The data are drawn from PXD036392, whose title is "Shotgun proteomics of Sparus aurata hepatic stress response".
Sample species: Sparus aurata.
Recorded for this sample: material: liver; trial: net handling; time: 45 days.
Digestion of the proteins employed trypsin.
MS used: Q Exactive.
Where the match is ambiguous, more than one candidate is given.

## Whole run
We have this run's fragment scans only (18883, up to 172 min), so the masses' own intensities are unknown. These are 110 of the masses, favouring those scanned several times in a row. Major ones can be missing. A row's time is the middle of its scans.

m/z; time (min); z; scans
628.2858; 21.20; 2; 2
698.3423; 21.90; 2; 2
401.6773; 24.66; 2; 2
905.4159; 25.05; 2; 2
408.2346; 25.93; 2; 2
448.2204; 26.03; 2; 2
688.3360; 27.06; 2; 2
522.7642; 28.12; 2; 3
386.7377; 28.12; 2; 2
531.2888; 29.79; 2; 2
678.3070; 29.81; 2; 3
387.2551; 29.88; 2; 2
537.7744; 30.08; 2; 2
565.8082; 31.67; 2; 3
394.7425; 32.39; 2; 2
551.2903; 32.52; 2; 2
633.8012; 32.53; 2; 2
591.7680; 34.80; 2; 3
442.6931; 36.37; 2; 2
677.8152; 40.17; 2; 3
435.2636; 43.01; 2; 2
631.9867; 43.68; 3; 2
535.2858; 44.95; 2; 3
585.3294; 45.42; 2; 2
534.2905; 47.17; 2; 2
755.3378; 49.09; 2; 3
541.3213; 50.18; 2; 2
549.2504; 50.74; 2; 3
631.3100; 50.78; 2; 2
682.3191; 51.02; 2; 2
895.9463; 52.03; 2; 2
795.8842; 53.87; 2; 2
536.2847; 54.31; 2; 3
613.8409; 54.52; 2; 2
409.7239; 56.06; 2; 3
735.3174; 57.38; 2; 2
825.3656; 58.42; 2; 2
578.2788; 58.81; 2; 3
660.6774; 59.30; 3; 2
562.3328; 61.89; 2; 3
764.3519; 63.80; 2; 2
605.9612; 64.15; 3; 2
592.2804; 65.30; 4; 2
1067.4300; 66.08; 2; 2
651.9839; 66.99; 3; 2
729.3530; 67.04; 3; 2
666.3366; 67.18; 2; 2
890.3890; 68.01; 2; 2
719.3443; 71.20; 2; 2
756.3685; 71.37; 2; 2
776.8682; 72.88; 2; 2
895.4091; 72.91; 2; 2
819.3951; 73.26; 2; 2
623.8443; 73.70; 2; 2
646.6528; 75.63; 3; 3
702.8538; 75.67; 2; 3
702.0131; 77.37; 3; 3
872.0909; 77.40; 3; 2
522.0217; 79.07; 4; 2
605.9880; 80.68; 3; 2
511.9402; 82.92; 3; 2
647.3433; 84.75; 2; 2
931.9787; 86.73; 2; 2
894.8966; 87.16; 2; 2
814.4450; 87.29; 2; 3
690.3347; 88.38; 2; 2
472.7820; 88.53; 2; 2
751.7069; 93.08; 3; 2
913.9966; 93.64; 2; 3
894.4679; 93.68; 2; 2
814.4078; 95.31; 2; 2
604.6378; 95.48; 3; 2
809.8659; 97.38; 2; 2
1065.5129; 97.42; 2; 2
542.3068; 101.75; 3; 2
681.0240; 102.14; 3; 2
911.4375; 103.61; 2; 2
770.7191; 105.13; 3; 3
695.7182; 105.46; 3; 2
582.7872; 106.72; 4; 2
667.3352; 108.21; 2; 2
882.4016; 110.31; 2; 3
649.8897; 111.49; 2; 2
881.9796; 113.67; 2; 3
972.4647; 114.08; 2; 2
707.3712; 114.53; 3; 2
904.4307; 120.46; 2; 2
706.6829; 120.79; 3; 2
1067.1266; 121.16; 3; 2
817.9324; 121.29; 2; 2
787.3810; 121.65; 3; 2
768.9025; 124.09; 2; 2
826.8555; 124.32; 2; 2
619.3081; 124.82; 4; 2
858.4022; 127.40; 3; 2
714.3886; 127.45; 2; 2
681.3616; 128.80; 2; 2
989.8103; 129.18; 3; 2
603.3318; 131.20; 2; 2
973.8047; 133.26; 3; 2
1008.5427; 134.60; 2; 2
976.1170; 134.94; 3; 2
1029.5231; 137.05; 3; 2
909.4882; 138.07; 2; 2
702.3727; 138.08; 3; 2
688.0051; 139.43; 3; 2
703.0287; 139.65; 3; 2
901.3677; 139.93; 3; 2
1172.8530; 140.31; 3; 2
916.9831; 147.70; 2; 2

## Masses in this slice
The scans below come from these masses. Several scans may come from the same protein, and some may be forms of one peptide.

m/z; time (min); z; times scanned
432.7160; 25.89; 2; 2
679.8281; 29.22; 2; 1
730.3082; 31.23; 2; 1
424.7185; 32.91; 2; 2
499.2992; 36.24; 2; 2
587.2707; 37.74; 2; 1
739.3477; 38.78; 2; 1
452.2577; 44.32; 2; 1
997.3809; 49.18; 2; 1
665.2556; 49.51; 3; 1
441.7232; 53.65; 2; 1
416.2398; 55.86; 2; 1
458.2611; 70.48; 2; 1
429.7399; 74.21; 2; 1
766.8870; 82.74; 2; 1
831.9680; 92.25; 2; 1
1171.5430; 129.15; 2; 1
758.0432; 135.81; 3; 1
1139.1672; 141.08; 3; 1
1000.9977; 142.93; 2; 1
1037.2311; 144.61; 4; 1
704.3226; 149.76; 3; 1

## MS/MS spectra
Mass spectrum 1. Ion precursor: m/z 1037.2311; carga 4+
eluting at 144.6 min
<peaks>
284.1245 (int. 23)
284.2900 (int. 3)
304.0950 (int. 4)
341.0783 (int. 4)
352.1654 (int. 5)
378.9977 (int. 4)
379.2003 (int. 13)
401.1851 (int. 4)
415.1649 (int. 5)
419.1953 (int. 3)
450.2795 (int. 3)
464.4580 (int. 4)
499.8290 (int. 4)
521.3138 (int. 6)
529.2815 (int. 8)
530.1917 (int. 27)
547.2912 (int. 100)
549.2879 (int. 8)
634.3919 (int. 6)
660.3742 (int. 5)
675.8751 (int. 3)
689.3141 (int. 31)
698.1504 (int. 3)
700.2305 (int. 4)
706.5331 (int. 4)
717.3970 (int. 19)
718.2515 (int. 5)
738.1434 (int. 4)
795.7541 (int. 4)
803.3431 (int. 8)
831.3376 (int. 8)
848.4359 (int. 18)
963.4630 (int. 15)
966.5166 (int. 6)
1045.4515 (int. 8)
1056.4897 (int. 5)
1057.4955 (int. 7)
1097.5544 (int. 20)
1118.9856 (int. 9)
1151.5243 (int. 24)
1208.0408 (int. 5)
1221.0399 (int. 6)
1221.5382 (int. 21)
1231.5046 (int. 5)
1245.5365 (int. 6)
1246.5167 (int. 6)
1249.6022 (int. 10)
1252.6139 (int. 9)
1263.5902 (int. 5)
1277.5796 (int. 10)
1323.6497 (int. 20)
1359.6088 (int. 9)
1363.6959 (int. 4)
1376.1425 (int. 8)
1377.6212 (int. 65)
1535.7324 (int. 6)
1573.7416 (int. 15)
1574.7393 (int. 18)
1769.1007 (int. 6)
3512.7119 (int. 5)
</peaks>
Peaks accounted for: 379.2003: y(3) +MTK; 547.2912: y(5) +PA; 660.3742: y(6) +I; 717.3970: y(7) +G; 848.4359: y(8) +M; 963.4630: y(9) +D; 1151.5243: y(11) +GM; 1377.6212: y(13) +PE; 689.3141: y(13)²⁺; 521.3138: b(5); 966.5166: b(9); 1097.5544: b(10) +M; 1323.6497: b(12) +PE; 1535.7324: b(14) +PD; 1045.4515: b(19)²⁺; 1118.9856: b(20)²⁺ +F; 1221.0399: b(22)²⁺ +FG; 1277.5796: b(23)²⁺ +L; 529.2815: y(5)-H2O; 1359.6088: y(13)-H2O; 1574.7393: b(15)-H2O; 284.1245: internal-PEG; 304.0950: internal-GMD; 352.1654: internal-FFG; 401.1851: internal-PAMT; 415.1649: internal-PEGM; 450.2795: internal-PVPR; 530.1917: internal-PEGMD; 1221.5382: b(22)²⁺ M+1
Interpretation: APVPRPGYQMPEPDGC[Carbamidomethyl]SSYFFGLP[Oxidation]VPEGMDMGIPAMTK isolated at M+3
Match probability: 0.90
Other contenders: none
From: a variant or close relative of Group XIIB secretory phospholipase A2-like protein (PLA2G12B, A0A671TP37)

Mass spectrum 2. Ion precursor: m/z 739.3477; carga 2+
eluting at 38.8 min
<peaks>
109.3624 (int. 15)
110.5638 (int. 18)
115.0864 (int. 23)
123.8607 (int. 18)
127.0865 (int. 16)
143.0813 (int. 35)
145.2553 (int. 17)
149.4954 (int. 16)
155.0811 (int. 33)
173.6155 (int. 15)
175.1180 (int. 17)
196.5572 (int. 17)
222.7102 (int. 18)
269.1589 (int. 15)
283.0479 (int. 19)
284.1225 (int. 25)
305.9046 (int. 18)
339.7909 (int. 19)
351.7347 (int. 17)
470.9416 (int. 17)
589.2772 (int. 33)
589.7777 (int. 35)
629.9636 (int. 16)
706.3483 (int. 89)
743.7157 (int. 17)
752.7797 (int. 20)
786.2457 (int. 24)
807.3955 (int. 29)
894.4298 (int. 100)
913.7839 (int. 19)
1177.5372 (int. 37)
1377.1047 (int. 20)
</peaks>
Peaks accounted for: 175.1180: y(1) +R; 706.3483: y(6); 807.3955: y(7) +T; 894.4298: y(8) +S; 1177.5372: y(11) +PGE; 589.2772: y(11)²⁺; 143.0813: b(2) +AA; 115.0864: a(2); 127.0865: internal-GP-CO; 155.0811: internal-GP; 284.1225: internal-PGE; 589.7777: y(11)²⁺ M+1
Interpretation: AATGPGESTPAFSER
Match probability: 0.90
Other contenders: none
From: Staphylococcal nuclease domain-containing protein (SND1, A0A671Z3A8)

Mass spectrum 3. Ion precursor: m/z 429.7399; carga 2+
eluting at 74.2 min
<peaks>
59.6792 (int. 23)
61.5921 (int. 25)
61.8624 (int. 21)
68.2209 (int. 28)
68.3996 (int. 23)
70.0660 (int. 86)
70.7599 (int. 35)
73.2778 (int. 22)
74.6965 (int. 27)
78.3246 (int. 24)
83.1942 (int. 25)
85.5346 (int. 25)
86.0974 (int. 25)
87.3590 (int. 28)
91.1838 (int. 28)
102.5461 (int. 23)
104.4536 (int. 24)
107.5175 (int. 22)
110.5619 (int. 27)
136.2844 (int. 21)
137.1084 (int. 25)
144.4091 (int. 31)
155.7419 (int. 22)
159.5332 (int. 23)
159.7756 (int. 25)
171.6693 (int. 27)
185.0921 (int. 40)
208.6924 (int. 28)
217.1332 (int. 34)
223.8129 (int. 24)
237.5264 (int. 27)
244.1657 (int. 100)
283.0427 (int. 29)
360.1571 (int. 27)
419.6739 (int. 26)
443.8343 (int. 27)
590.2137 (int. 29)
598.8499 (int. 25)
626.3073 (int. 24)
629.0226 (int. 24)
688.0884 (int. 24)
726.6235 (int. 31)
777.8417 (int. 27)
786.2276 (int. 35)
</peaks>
Peaks accounted for: 244.1657: y(2) +PK; 360.1571: b(3) +DPF; 185.0921: a(2); 70.0660: imm(P); 86.0974: imm(L/I)
Interpretation: DPFAALPK
Match probability: 0.80
Other contenders: none
From: Eukaryotic translation elongation factor 1 gamma (EEF1G, A0A671VRJ6), if the peptide is right

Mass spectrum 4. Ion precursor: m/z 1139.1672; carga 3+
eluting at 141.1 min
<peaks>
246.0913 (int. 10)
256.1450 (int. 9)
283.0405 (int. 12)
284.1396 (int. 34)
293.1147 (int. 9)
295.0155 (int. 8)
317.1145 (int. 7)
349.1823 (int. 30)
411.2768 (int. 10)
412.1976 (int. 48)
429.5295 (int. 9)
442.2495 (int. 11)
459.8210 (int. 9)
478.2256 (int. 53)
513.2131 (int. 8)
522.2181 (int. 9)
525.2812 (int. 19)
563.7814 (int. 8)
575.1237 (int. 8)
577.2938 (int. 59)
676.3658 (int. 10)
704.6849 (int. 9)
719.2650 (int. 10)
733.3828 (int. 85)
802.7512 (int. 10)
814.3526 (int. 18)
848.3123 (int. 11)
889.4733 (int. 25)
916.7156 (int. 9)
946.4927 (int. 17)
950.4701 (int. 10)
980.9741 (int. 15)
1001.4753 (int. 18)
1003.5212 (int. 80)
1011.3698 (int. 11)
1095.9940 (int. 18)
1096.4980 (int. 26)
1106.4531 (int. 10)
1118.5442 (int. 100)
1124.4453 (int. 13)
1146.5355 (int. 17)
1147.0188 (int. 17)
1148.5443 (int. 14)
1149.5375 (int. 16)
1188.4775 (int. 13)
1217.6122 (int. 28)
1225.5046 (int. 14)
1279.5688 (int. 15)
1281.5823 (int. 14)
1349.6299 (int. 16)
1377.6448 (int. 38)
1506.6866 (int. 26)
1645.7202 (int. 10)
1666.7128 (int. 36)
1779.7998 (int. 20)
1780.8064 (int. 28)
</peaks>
Peaks accounted for: 349.1823: y(3) +SSR; 478.2256: y(4) +E; 577.2938: y(5) +V; 676.3658: y(6) +V; 733.3828: y(7) +G; 889.4733: y(9) +GV; 946.4927: y(10) +G; 1003.5212: y(11) +G; 1118.5442: y(12) +D; 1217.6122: y(13) +V; 1377.6448: y(14) +C[Carbamidomethyl]; 1506.6866: y(15) +E; 1666.7128: y(16) +C[Carbamidomethyl]; 1779.7998: y(17) +L; 1095.9940: y(20)²⁺ +PWQ; 1146.5355: y(21)²⁺ +T; 246.0913: b(2) +MN; 719.2650: b(7); 848.3123: b(8) +E; 1011.3698: b(9) +Y; 1124.4453: b(10) +L; 1225.5046: b(11) +T; 1106.4531: b(10)-H2O; 256.1450: internal-PW-CO; 284.1396: internal-PW; 293.1147: internal-EY; 412.1976: internal-PWQ; 525.2812: internal-PWQL; 814.3526: internal-PWQLC[Carbamidomethyl]E; 1096.4980: y(20)²⁺ M+1; 1780.8064: y(17) M+1
Interpretation: MNEDTGAEYLTPWQLC[Carbamidomethyl]EC[Carbamidomethyl]VDGGGVGVVESSR
Match probability: 0.99
Other contenders: none
From: Prostaglandin reductase 2 (PTGR2, A0A671YVV8)

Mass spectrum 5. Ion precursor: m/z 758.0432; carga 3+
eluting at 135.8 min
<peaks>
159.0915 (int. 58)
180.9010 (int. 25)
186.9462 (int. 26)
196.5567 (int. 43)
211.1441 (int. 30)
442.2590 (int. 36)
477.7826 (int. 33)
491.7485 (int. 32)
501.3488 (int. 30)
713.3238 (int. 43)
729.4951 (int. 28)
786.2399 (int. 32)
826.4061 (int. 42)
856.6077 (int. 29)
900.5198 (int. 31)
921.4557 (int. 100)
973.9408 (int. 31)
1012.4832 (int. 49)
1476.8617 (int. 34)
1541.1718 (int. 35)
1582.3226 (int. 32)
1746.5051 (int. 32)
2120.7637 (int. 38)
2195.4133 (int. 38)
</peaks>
Peaks accounted for: 921.4557: y(8); 713.3238: b(7); 826.4061: b(8) +I; 1012.4832: b(9) +W; 159.0915: imm(W)
Interpretation: DRTGPADIWPLEPVSGGWYR
Match probability: 0.60
Other contenders: none
From: N-acylethanolamine-hydrolyzing acid amidase (LOC115582598, A0A671X4U9), if the peptide is right

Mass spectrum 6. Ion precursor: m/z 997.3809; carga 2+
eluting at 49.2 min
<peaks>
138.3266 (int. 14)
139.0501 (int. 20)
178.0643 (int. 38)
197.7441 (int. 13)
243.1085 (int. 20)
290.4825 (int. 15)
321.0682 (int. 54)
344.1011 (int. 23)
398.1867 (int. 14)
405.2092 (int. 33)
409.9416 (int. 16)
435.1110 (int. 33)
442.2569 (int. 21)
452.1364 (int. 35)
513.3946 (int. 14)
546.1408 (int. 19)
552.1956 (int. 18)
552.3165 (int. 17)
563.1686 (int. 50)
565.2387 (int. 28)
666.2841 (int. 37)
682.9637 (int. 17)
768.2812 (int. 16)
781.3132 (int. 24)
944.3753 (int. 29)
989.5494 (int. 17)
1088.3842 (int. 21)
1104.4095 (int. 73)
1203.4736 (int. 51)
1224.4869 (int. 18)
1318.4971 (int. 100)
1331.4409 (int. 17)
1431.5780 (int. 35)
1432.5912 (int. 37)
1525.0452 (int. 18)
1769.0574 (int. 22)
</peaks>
Peaks accounted for: 405.2092: y(4); 565.2387: y(5) +C[Carbamidomethyl]; 666.2841: y(6) +T; 781.3132: y(7) +D; 944.3753: y(8) +Y; 1104.4095: y(9) +C[Carbamidomethyl]; 1203.4736: y(10) +V; 1318.4971: y(11) +D; 1431.5780: y(12) +L; 321.0682: b(2) +C[Carbamidomethyl]C[Carbamidomethyl]; 435.1110: b(3) +N; 563.1686: b(4) +Q; 546.1408: b(4)-NH3; 243.1085: internal-NQ; 1432.5912: y(12) M+1
Interpretation: C[Carbamidomethyl]C[Carbamidomethyl]NQLDVC[Carbamidomethyl]YDTC[Carbamidomethyl]GSNK
Match probability: 0.99
Other contenders: none
From: Group XIIB secretory phospholipase A2-like protein (PLA2G12B, A0A671TP37)

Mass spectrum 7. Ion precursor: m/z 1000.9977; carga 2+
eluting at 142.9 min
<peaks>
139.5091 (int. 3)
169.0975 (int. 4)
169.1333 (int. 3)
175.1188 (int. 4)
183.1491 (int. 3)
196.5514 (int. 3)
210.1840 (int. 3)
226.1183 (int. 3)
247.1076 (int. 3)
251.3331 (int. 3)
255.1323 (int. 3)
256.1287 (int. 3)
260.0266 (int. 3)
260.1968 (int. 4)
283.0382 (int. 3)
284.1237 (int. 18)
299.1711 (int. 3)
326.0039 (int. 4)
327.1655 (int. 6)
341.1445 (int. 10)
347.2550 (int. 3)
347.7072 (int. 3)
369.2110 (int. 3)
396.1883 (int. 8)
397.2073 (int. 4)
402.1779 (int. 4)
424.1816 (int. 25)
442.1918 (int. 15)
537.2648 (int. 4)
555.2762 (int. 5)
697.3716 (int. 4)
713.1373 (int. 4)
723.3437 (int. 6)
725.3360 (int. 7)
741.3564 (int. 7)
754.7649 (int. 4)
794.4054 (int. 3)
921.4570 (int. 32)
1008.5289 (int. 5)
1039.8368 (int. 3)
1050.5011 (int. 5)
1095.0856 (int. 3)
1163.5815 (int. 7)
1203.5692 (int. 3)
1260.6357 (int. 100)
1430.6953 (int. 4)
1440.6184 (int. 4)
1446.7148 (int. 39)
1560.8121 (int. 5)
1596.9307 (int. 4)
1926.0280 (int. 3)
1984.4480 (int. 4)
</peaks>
Peaks accounted for: 175.1188: y(1) +R; 725.3360: y(6); 921.4570: y(8) +PV; 1050.5011: y(9) +E; 1163.5815: y(10) +L; 1260.6357: y(11) +P; 1446.7148: y(12) +W; 256.1287: b(3) +TGP; 327.1655: b(4) +A; 442.1918: b(5) +D; 555.2762: b(6) +I; 741.3564: b(7) +W; 424.1816: b(5)-H2O; 537.2648: b(6)-H2O; 723.3437: b(7)-H2O; 299.1711: a(4); 169.0975: internal-PA; 226.1183: internal-GPA; 284.1237: internal-PAD; 341.1445: internal-GPAD; 397.2073: internal-PADI
Interpretation: TGPADIWPLEPVSGGWYR
Match probability: 0.99
Other contenders: none
From: N-acylethanolamine-hydrolyzing acid amidase (LOC115582598, A0A671X4U9)

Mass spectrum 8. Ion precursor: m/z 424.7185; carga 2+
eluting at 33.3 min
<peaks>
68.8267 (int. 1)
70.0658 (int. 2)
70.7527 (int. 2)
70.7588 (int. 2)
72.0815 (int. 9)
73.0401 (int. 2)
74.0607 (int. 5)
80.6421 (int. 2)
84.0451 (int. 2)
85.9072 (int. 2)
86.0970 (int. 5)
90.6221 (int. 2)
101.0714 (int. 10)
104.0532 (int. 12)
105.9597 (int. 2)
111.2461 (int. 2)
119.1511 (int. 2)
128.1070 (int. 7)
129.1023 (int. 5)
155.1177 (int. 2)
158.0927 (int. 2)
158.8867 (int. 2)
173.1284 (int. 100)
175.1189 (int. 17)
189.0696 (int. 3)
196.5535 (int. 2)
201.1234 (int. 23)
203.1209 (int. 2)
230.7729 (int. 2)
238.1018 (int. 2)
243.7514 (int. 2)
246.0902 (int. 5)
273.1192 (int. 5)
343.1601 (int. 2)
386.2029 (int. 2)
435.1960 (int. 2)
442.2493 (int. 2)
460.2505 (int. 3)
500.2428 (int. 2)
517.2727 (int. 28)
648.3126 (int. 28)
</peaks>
Peaks accounted for: 175.1189: y(1) +R; 460.2505: y(4) +GLD; 517.2727: y(5) +G; 648.3126: y(6) +M; 201.1234: b(2) +TV; 158.0927: y(1)-NH3; 273.1192: y(2)-NH3; 386.2029: y(3)-NH3; 500.2428: y(5)-NH3; 74.0607: a(1); 173.1284: a(2); 189.0696: internal-MG; 246.0902: internal-MGG; 343.1601: internal-GGLD; 72.0815: imm(V); 86.0970: imm(L/I); 104.0532: imm(M)
Interpretation: TVMGGLDR
Match probability: 0.98
Other contenders: none
From: Ba1 globin, like (HBE1, A0A671UR14)

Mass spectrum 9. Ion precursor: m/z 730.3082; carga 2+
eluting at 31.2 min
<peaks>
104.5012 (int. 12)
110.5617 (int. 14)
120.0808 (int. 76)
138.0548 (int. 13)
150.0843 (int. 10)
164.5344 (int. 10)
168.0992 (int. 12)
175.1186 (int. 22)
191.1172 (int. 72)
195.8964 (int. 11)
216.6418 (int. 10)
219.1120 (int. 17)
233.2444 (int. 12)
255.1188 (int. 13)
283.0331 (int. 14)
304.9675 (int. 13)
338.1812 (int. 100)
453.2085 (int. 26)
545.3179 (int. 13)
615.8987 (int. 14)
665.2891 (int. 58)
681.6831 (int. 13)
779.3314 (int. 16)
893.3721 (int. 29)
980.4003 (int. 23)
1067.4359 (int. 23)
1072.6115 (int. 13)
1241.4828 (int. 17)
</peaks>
Peaks accounted for: 175.1186: y(1) +R; 338.1812: y(2) +Y; 453.2085: y(3) +D; 665.2891: y(5) +PD; 779.3314: y(6) +N; 893.3721: y(7) +N; 980.4003: y(8) +S; 1067.4359: y(9) +S; 219.1120: b(2) +AF; 191.1172: a(2); 120.0808: imm(F)
Interpretation: AFSSSSNNPDDYR
Match probability: 0.99
Other contenders: none
From: Signal transducer and activator of transcription (stat5a, A0A671XXQ2)

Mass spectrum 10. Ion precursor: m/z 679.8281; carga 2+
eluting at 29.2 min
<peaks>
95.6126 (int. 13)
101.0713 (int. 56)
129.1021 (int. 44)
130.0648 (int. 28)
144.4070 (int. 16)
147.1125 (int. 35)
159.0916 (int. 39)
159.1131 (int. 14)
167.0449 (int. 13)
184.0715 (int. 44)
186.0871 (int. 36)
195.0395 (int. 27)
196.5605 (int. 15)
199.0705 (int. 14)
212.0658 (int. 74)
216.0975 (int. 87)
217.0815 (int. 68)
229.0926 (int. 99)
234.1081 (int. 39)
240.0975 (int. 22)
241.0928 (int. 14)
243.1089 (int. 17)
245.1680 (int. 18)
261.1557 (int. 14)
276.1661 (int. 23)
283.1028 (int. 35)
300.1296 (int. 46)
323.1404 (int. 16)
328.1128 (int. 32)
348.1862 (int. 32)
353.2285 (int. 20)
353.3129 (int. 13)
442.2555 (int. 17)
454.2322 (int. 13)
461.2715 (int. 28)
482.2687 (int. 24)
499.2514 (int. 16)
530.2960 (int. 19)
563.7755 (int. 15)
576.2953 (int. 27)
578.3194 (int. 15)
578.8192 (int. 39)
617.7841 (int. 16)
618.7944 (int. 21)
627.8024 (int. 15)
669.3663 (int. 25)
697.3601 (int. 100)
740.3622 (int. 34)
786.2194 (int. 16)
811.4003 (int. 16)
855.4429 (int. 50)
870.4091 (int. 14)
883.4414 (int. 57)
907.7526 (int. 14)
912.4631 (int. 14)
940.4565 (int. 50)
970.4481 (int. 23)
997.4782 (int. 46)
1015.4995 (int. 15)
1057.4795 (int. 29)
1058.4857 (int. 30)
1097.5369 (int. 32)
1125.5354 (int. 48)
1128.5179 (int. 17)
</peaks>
Peaks accounted for: 234.1081: y(2) +QS; 353.2285: b(3) +RPV; 482.2687: b(4) +E; 697.3601: b(6) +SQ; 883.4414: b(7) +W; 940.4565: b(8) +G; 997.4782: b(9) +G; 499.2514: b(9)²⁺; 1125.5354: b(10) +Q; 216.0975: y(2)-H2O; 217.0815: y(2)-NH3; 618.7944: b(11)-NH3²⁺; 669.3663: a(6); 855.4429: a(7); 912.4631: a(8); 243.1089: internal-GGQ; 101.0713: imm(Q); 159.0916: imm(W)
Interpretation: RPVESQWGGQQS
Match probability: 0.99
Other contenders: none
From: Signal transducer and activator of transcription (stat5a, A0A671XXQ2)
Likely co-fragmented peptide: NNASTEYDLSNK [z=2] - 147.1125: y(1); 229.0926: b(2); 261.1557: y(2); 300.1296: b(3); 348.1862: y(3); 461.2715: y(4); 576.2953: y(5)

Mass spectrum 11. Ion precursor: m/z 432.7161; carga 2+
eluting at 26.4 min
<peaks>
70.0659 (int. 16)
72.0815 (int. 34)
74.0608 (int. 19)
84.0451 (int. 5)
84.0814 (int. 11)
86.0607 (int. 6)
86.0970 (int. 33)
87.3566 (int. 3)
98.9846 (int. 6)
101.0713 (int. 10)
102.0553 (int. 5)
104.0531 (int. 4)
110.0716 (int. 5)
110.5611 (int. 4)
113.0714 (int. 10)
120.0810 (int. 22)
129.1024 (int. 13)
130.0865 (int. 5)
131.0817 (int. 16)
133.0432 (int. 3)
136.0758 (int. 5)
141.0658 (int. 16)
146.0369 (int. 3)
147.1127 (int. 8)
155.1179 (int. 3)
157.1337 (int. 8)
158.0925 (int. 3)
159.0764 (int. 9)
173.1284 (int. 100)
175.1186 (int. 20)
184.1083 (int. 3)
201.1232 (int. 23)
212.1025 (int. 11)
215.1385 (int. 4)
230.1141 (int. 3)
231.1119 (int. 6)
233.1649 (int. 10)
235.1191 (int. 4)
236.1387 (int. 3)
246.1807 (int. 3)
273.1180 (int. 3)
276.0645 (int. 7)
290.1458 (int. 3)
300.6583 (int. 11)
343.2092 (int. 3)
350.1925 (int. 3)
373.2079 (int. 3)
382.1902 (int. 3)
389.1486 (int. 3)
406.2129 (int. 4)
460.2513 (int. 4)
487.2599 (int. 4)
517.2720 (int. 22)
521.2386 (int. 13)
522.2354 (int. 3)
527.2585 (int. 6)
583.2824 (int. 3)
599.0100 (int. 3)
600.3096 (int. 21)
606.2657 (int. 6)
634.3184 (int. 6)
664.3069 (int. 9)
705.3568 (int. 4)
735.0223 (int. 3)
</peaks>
Compared with scan 8, this peptide measures about 16.00 Da heavier. Shared peaks include scan 8's b(2), y(1), y(4) and y(5). Shifted by that mass: that scan's y(6) to 664.3069.
Peaks accounted for: 175.1186: y(1) +R; 290.1458: y(2) +D; 460.2513: y(4) +GL; 517.2720: y(5) +G; 664.3069: y(6) +M[Oxidation]; 382.1902: y(7)²⁺ +V; 201.1232: b(2) +TV; 158.0925: y(1)-NH3; 273.1180: y(2)-NH3; 600.3096: y(6)-CH4SO; 350.1925: y(7)-CH4SO²⁺; 74.0608: a(1); 173.1284: a(2); 72.0815: imm(V); 86.0970: imm(L/I); 104.0531: imm(M)
Interpretation: TVM[Oxidation]GGLDR
Match probability: 0.99
Other contenders: none
From: Ba1 globin, like (HBE1, A0A671UR14)

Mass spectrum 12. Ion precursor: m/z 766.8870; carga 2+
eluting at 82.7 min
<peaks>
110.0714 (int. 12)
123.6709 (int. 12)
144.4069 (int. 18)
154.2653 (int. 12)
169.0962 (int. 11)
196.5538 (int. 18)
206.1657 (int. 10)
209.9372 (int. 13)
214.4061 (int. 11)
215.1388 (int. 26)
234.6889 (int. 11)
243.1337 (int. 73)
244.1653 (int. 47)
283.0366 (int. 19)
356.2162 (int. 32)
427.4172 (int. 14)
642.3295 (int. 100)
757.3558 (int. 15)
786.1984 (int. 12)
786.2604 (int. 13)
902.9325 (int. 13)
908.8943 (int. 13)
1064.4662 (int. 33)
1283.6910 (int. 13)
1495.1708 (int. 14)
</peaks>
Peaks accounted for: 642.3295: y(5); 757.3558: y(6) +D; 1064.4662: y(9) +GSY; 243.1337: b(2) +IE; 356.2162: b(3) +L; 215.1388: a(2)
Interpretation: IELLGSYDPQNQR
Match probability: 0.90
Other contenders: none
From: Low molecular weight phosphotyrosine protein phosphatase (ACP1, A0A671XJT3)

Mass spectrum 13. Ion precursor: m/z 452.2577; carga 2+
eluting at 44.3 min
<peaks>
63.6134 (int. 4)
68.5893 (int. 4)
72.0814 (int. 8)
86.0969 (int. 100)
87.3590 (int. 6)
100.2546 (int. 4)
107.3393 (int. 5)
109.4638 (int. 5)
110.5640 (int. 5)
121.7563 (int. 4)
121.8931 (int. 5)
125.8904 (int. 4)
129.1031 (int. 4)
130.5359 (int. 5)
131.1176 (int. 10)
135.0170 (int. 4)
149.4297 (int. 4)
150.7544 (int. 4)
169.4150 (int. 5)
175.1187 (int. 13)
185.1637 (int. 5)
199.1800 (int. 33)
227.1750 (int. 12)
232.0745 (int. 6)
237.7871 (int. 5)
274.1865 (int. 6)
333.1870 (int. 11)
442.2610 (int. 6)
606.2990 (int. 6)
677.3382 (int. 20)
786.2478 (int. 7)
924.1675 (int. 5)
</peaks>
Peaks accounted for: 175.1187: y(1) +R; 333.1870: y(3) +AS; 606.2990: y(5) +C[Carbamidomethyl]I; 677.3382: y(6) +A; 227.1750: b(2) +LL; 199.1800: a(2); 232.0745: internal-AC[Carbamidomethyl]; 86.0969: imm(L/I)
Interpretation: LLAC[Carbamidomethyl]IASR
Match probability: 0.65
Other contenders: none

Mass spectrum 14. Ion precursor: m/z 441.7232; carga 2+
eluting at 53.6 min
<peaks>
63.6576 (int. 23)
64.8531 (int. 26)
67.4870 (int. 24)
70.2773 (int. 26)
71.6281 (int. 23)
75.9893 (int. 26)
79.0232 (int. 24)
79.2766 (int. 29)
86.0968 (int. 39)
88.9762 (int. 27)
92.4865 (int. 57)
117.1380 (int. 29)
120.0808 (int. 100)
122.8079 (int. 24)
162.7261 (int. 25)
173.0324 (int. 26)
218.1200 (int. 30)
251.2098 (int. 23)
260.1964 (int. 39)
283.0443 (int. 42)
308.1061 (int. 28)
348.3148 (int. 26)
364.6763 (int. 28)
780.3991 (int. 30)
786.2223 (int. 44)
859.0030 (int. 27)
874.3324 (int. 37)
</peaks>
Peaks accounted for: 260.1964: y(2) +LK; 308.1061: b(2) +FC[Carbamidomethyl]; 86.0968: imm(L/I); 120.0808: imm(F)
Interpretation: FC[Carbamidomethyl]SLDLK
Match probability: 0.80
Other contenders: none
From: Glycogen debranching enzyme (AGL, A0A671UB96), if the peptide is right

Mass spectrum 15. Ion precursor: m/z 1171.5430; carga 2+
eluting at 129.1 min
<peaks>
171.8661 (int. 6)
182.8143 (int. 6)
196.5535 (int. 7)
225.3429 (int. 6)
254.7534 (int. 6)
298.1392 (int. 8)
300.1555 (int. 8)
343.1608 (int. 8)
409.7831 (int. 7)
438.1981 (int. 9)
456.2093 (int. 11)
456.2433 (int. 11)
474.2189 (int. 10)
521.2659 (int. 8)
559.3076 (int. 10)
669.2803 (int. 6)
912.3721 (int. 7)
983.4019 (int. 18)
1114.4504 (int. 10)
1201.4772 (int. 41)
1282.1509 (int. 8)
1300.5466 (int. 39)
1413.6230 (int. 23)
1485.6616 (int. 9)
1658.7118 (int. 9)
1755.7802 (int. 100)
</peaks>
Peaks accounted for: 521.2659: y(5); 912.3721: y(8) +C[Carbamidomethyl]C[Carbamidomethyl]A; 983.4019: y(9) +A; 1114.4504: y(10) +M; 1201.4772: y(11) +S; 1300.5466: y(12) +V; 1413.6230: y(13) +I; 1658.7118: y(16) +SSA; 1755.7802: y(17) +P; 474.2189: b(5); 456.2093: b(5)-H2O; 300.1555: internal-ALD; 343.1608: internal-PSSA; 456.2433: internal-PSSAI
Interpretation: SALDSLPSSAIVSMAC[Carbamidomethyl]C[Carbamidomethyl]ATGSTR
Match probability: 0.90
Other contenders: none
From: Glycogen debranching enzyme (AGL, A0A671UB96)

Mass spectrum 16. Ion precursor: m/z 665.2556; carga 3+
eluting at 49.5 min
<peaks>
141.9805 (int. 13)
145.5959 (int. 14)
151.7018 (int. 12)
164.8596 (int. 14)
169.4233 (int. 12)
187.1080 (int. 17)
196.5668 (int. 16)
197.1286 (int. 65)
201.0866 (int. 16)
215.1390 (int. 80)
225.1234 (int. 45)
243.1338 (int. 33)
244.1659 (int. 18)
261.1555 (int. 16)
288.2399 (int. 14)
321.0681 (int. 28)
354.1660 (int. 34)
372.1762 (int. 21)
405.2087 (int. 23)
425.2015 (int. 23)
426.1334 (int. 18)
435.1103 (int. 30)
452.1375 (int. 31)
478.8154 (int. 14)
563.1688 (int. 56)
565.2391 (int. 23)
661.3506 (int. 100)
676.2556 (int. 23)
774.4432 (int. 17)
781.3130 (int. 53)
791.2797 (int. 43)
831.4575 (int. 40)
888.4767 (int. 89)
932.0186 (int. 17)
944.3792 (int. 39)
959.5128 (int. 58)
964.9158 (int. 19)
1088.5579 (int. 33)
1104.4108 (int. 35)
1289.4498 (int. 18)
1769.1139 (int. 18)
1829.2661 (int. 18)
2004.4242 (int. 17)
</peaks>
Same neutral mass as scan 6, in a different charge state and at about the same time. Recurring here: scan 6's b(2), b(3), b(4), y(4), y(5), y(7), y(8) and y(9).
Peaks accounted for: 261.1555: y(2) +NK; 405.2087: y(4) +GS; 565.2391: y(5) +C[Carbamidomethyl]; 781.3130: y(7) +DT; 944.3792: y(8) +Y; 1104.4108: y(9) +C[Carbamidomethyl]; 321.0681: b(2) +C[Carbamidomethyl]C[Carbamidomethyl]; 435.1103: b(3) +N; 563.1688: b(4) +Q; 676.2556: b(5) +L; 791.2797: b(6) +D
Interpretation: C[Carbamidomethyl]C[Carbamidomethyl]NQLDVC[Carbamidomethyl]YDTC[Carbamidomethyl]GSNK
Match probability: 0.99
Other contenders: none
From: Group XIIB secretory phospholipase A2-like protein (PLA2G12B, A0A671TP37)

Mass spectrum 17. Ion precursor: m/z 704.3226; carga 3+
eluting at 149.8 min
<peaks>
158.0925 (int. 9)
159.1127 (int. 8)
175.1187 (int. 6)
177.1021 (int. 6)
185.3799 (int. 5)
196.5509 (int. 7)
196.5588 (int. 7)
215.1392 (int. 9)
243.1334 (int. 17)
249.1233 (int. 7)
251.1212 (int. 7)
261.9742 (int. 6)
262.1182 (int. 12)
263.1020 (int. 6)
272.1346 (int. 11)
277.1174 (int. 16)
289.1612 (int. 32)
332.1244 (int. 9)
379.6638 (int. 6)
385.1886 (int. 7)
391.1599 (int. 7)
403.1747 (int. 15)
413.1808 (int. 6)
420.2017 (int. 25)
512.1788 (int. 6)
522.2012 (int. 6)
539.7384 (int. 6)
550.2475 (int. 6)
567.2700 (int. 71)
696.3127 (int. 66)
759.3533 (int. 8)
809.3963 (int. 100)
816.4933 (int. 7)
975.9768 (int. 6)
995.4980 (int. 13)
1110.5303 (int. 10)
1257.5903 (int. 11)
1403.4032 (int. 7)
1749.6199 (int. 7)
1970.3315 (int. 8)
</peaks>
Peaks accounted for: 175.1187: y(1) +R; 289.1612: y(3) +GG; 420.2017: y(4) +M; 567.2700: y(5) +F; 696.3127: y(6) +E; 809.3963: y(7) +L; 995.4980: y(9) +SV; 1110.5303: y(10) +D; 1257.5903: y(11) +F; 262.1182: b(3) +GGF; 391.1599: b(4) +E; 158.0925: y(1)-NH3; 272.1346: y(3)-NH3; 403.1747: y(4)-NH3; 550.2475: y(5)-NH3; 215.1392: internal-LE-CO; 243.1334: internal-LE; 249.1233: internal-FE-CO; 263.1020: internal-FD; 277.1174: internal-FE
Interpretation: GGFESVGGYFDSVLEFMGGR
Match probability: 0.99
Other contenders: none
From: Group XIIB secretory phospholipase A2-like protein (PLA2G12B, A0A671TP37)

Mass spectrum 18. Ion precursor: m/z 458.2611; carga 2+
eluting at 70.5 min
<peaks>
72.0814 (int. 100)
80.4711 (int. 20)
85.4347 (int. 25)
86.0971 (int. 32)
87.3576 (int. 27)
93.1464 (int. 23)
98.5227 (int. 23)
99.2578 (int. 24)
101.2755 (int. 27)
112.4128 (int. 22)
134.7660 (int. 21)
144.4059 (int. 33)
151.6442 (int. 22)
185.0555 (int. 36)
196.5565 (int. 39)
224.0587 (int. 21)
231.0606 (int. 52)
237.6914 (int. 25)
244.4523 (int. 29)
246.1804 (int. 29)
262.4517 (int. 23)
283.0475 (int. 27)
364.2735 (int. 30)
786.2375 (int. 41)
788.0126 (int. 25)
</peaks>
Peaks accounted for: 246.1804: y(2) +VK; 231.0606: b(2) +DD; 72.0814: imm(V); 86.0971: imm(L/I)
Interpretation: DDVGLGLVK
Match probability: 0.90
Other contenders: none
From: Staphylococcal nuclease domain-containing protein (SND1, A0A671Z3A8)

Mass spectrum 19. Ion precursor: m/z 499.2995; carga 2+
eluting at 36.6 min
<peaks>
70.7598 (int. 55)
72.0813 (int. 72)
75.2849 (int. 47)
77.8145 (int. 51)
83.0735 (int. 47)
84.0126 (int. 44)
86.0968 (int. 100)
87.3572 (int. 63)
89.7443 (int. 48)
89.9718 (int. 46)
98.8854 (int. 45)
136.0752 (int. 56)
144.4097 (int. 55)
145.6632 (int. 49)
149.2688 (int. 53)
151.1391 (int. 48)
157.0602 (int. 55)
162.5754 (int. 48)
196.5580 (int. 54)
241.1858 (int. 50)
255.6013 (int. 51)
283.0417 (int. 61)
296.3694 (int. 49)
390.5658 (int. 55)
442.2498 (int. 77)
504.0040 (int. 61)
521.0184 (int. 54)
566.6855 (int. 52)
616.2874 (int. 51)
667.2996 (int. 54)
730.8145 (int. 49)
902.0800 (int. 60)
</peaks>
Peaks accounted for: 157.0602: b(1) +[Acetyl]-N; 72.0813: imm(V)
Interpretation: [Acetyl]-NAAVRAVVR
Match probability: 0.60
Other contenders: none
From: ATP-dependent 6-phosphofructokinase (PFKP, A0A671Z0U7), if the peptide is right

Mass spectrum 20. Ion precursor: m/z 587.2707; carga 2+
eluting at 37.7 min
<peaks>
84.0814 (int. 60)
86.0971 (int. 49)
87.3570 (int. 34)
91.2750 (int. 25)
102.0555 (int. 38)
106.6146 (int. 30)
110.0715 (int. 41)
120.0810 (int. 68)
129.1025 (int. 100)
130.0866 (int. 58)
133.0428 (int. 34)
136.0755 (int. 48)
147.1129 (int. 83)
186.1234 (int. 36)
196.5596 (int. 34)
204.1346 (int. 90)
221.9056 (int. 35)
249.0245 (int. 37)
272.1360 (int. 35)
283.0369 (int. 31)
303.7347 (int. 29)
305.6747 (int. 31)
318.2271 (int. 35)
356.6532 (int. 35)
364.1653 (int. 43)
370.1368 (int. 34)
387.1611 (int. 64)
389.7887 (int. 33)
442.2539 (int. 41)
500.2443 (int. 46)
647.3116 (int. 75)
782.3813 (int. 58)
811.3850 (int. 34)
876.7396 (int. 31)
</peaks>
Peaks accounted for: 147.1129: y(1) +K; 204.1346: y(2) +G; 364.1653: y(3) +C[Carbamidomethyl]; 272.1360: b(2) +RD; 387.1611: b(3) +D; 500.2443: b(4) +I; 647.3116: b(5) +F; 129.1025: y(1)-H2O; 130.0866: y(1)-NH3; 186.1234: y(2)-H2O; 370.1368: b(3)-NH3; 84.0814: imm(K-NH3); 86.0971: imm(L/I); 120.0810: imm(F); 133.0428: imm(C(cam)); 136.0755: imm(Y)
Interpretation: RDDIFYC[Carbamidomethyl]GK
Match probability: 0.99
Other contenders: none
From: NADP-dependent oxidoreductase domain-containing protein (LOC115587196, A0A671YX22)

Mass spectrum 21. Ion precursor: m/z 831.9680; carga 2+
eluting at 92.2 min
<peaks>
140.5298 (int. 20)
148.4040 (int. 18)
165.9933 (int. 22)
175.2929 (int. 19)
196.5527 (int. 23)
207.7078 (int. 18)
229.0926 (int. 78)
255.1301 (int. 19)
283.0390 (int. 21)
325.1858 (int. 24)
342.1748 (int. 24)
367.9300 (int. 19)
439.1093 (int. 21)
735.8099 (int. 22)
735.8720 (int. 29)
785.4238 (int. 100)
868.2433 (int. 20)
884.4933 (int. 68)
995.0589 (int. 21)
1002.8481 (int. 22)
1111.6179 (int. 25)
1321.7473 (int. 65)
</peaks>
Peaks accounted for: 785.4238: y(7); 884.4933: y(8) +V; 1111.6179: y(10) +NI; 1321.7473: y(12) +PI; 229.0926: b(2) +NN; 342.1748: b(3) +L; 325.1858: internal-NLP
Interpretation: NNLPINIVPNTAVQR
Match probability: 0.90
Other contenders: none
From: Complement component 5 (c5, A0A671TKG8)

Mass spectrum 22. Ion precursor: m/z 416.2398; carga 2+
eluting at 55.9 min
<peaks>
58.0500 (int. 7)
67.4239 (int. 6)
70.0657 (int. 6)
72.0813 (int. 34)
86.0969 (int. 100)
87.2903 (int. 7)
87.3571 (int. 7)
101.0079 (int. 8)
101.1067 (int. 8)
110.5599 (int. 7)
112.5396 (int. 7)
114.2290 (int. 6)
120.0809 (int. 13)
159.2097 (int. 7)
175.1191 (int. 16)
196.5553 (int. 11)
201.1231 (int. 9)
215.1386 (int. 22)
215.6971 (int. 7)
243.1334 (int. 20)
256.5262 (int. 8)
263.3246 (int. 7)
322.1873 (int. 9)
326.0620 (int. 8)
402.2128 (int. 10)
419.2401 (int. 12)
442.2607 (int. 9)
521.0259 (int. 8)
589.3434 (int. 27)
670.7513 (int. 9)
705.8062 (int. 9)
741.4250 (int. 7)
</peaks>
Peaks accounted for: 175.1191: y(1) +R; 322.1873: y(2) +F; 419.2401: y(3) +P; 589.3434: y(5) +AV; 243.1334: b(2) +LE; 402.2128: y(3)-NH3; 215.1386: a(2); 70.0657: imm(P); 72.0813: imm(V); 86.0969: imm(L/I); 120.0809: imm(F)
Interpretation: LEAVPFR
Match probability: 0.95
Other contenders: none
From: Glycogen debranching enzyme (AGL, A0A671UB96)

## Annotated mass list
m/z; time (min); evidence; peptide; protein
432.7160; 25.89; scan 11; TVM[Oxidation]GGLDR; HBE1
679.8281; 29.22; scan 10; RPVESQWGGQQS; stat5a
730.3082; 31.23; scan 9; AFSSSSNNPDDYR; stat5a
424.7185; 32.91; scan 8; TVMGGLDR; HBE1
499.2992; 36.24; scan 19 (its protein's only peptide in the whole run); [Acetyl]-NAAVRAVVR (uncertain); PFKP, if the peptide is right (rests on one peptide)
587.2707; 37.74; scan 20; RDDIFYC[Carbamidomethyl]GK; NADP-dependent oxidoreductase domain-containing protein (A0A671YX22)
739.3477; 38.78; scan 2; AATGPGESTPAFSER; SND1
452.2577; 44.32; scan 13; LLAC[Carbamidomethyl]IASR (uncertain); -
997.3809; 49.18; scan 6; C[Carbamidomethyl]C[Carbamidomethyl]NQLDVC[Carbamidomethyl]YDTC[Carbamidomethyl]GSNK; PLA2G12B
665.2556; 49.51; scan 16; C[Carbamidomethyl]C[Carbamidomethyl]NQLDVC[Carbamidomethyl]YDTC[Carbamidomethyl]GSNK; PLA2G12B
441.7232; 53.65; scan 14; FC[Carbamidomethyl]SLDLK (uncertain); AGL, if the peptide is right
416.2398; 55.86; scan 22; LEAVPFR; AGL
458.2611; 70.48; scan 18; DDVGLGLVK; SND1
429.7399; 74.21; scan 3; DPFAALPK (uncertain); EEF1G, if the peptide is right
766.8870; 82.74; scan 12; IELLGSYDPQNQR; ACP1
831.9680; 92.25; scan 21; NNLPINIVPNTAVQR; Complement component 5 (A0A671TKG8)
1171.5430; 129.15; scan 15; SALDSLPSSAIVSMAC[Carbamidomethyl]C[Carbamidomethyl]ATGSTR; AGL
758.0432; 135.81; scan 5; DRTGPADIWPLEPVSGGWYR (uncertain); N-acylethanolamine-hydrolyzing acid amidase (A0A671X4U9), if the peptide is right
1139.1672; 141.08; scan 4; MNEDTGAEYLTPWQLC[Carbamidomethyl]EC[Carbamidomethyl]VDGGGVGVVESSR; PTGR2
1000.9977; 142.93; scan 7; TGPADIWPLEPVSGGWYR; N-acylethanolamine-hydrolyzing acid amidase (A0A671X4U9)
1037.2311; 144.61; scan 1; APVPRPGYQMPEPDGC[Carbamidomethyl]SSYFFGLP[Oxidation]VPEGMDMGIPAMTK isolated at M+3; a variant or close relative of PLA2G12B
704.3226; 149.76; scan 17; GGFESVGGYFDSVLEFMGGR; PLA2G12B

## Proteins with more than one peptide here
- Scans 1, 6, 16 and 17: 3 peptides of Group XIIB secretory phospholipase A2-like protein (PLA2G12B, A0A671TP37) or of its close relatives.
- Scans 2 and 18: 2 peptides of Staphylococcal nuclease domain-containing protein (SND1, A0A671Z3A8). These scans cover residues 425-439 and 850-858 of its 911 residues.
- Scans 9 and 10: 2 peptides of Signal transducer and activator of transcription (stat5a, A0A671XXQ2). These scans cover residues 539-551 and 777-788 of its 788 residues.
- Scans 15 and 22: 2 peptides of Glycogen debranching enzyme (AGL, A0A671UB96). These scans cover residues 637-659 and 1064-1070 of its 1536 residues. Scan 14 may belong here too.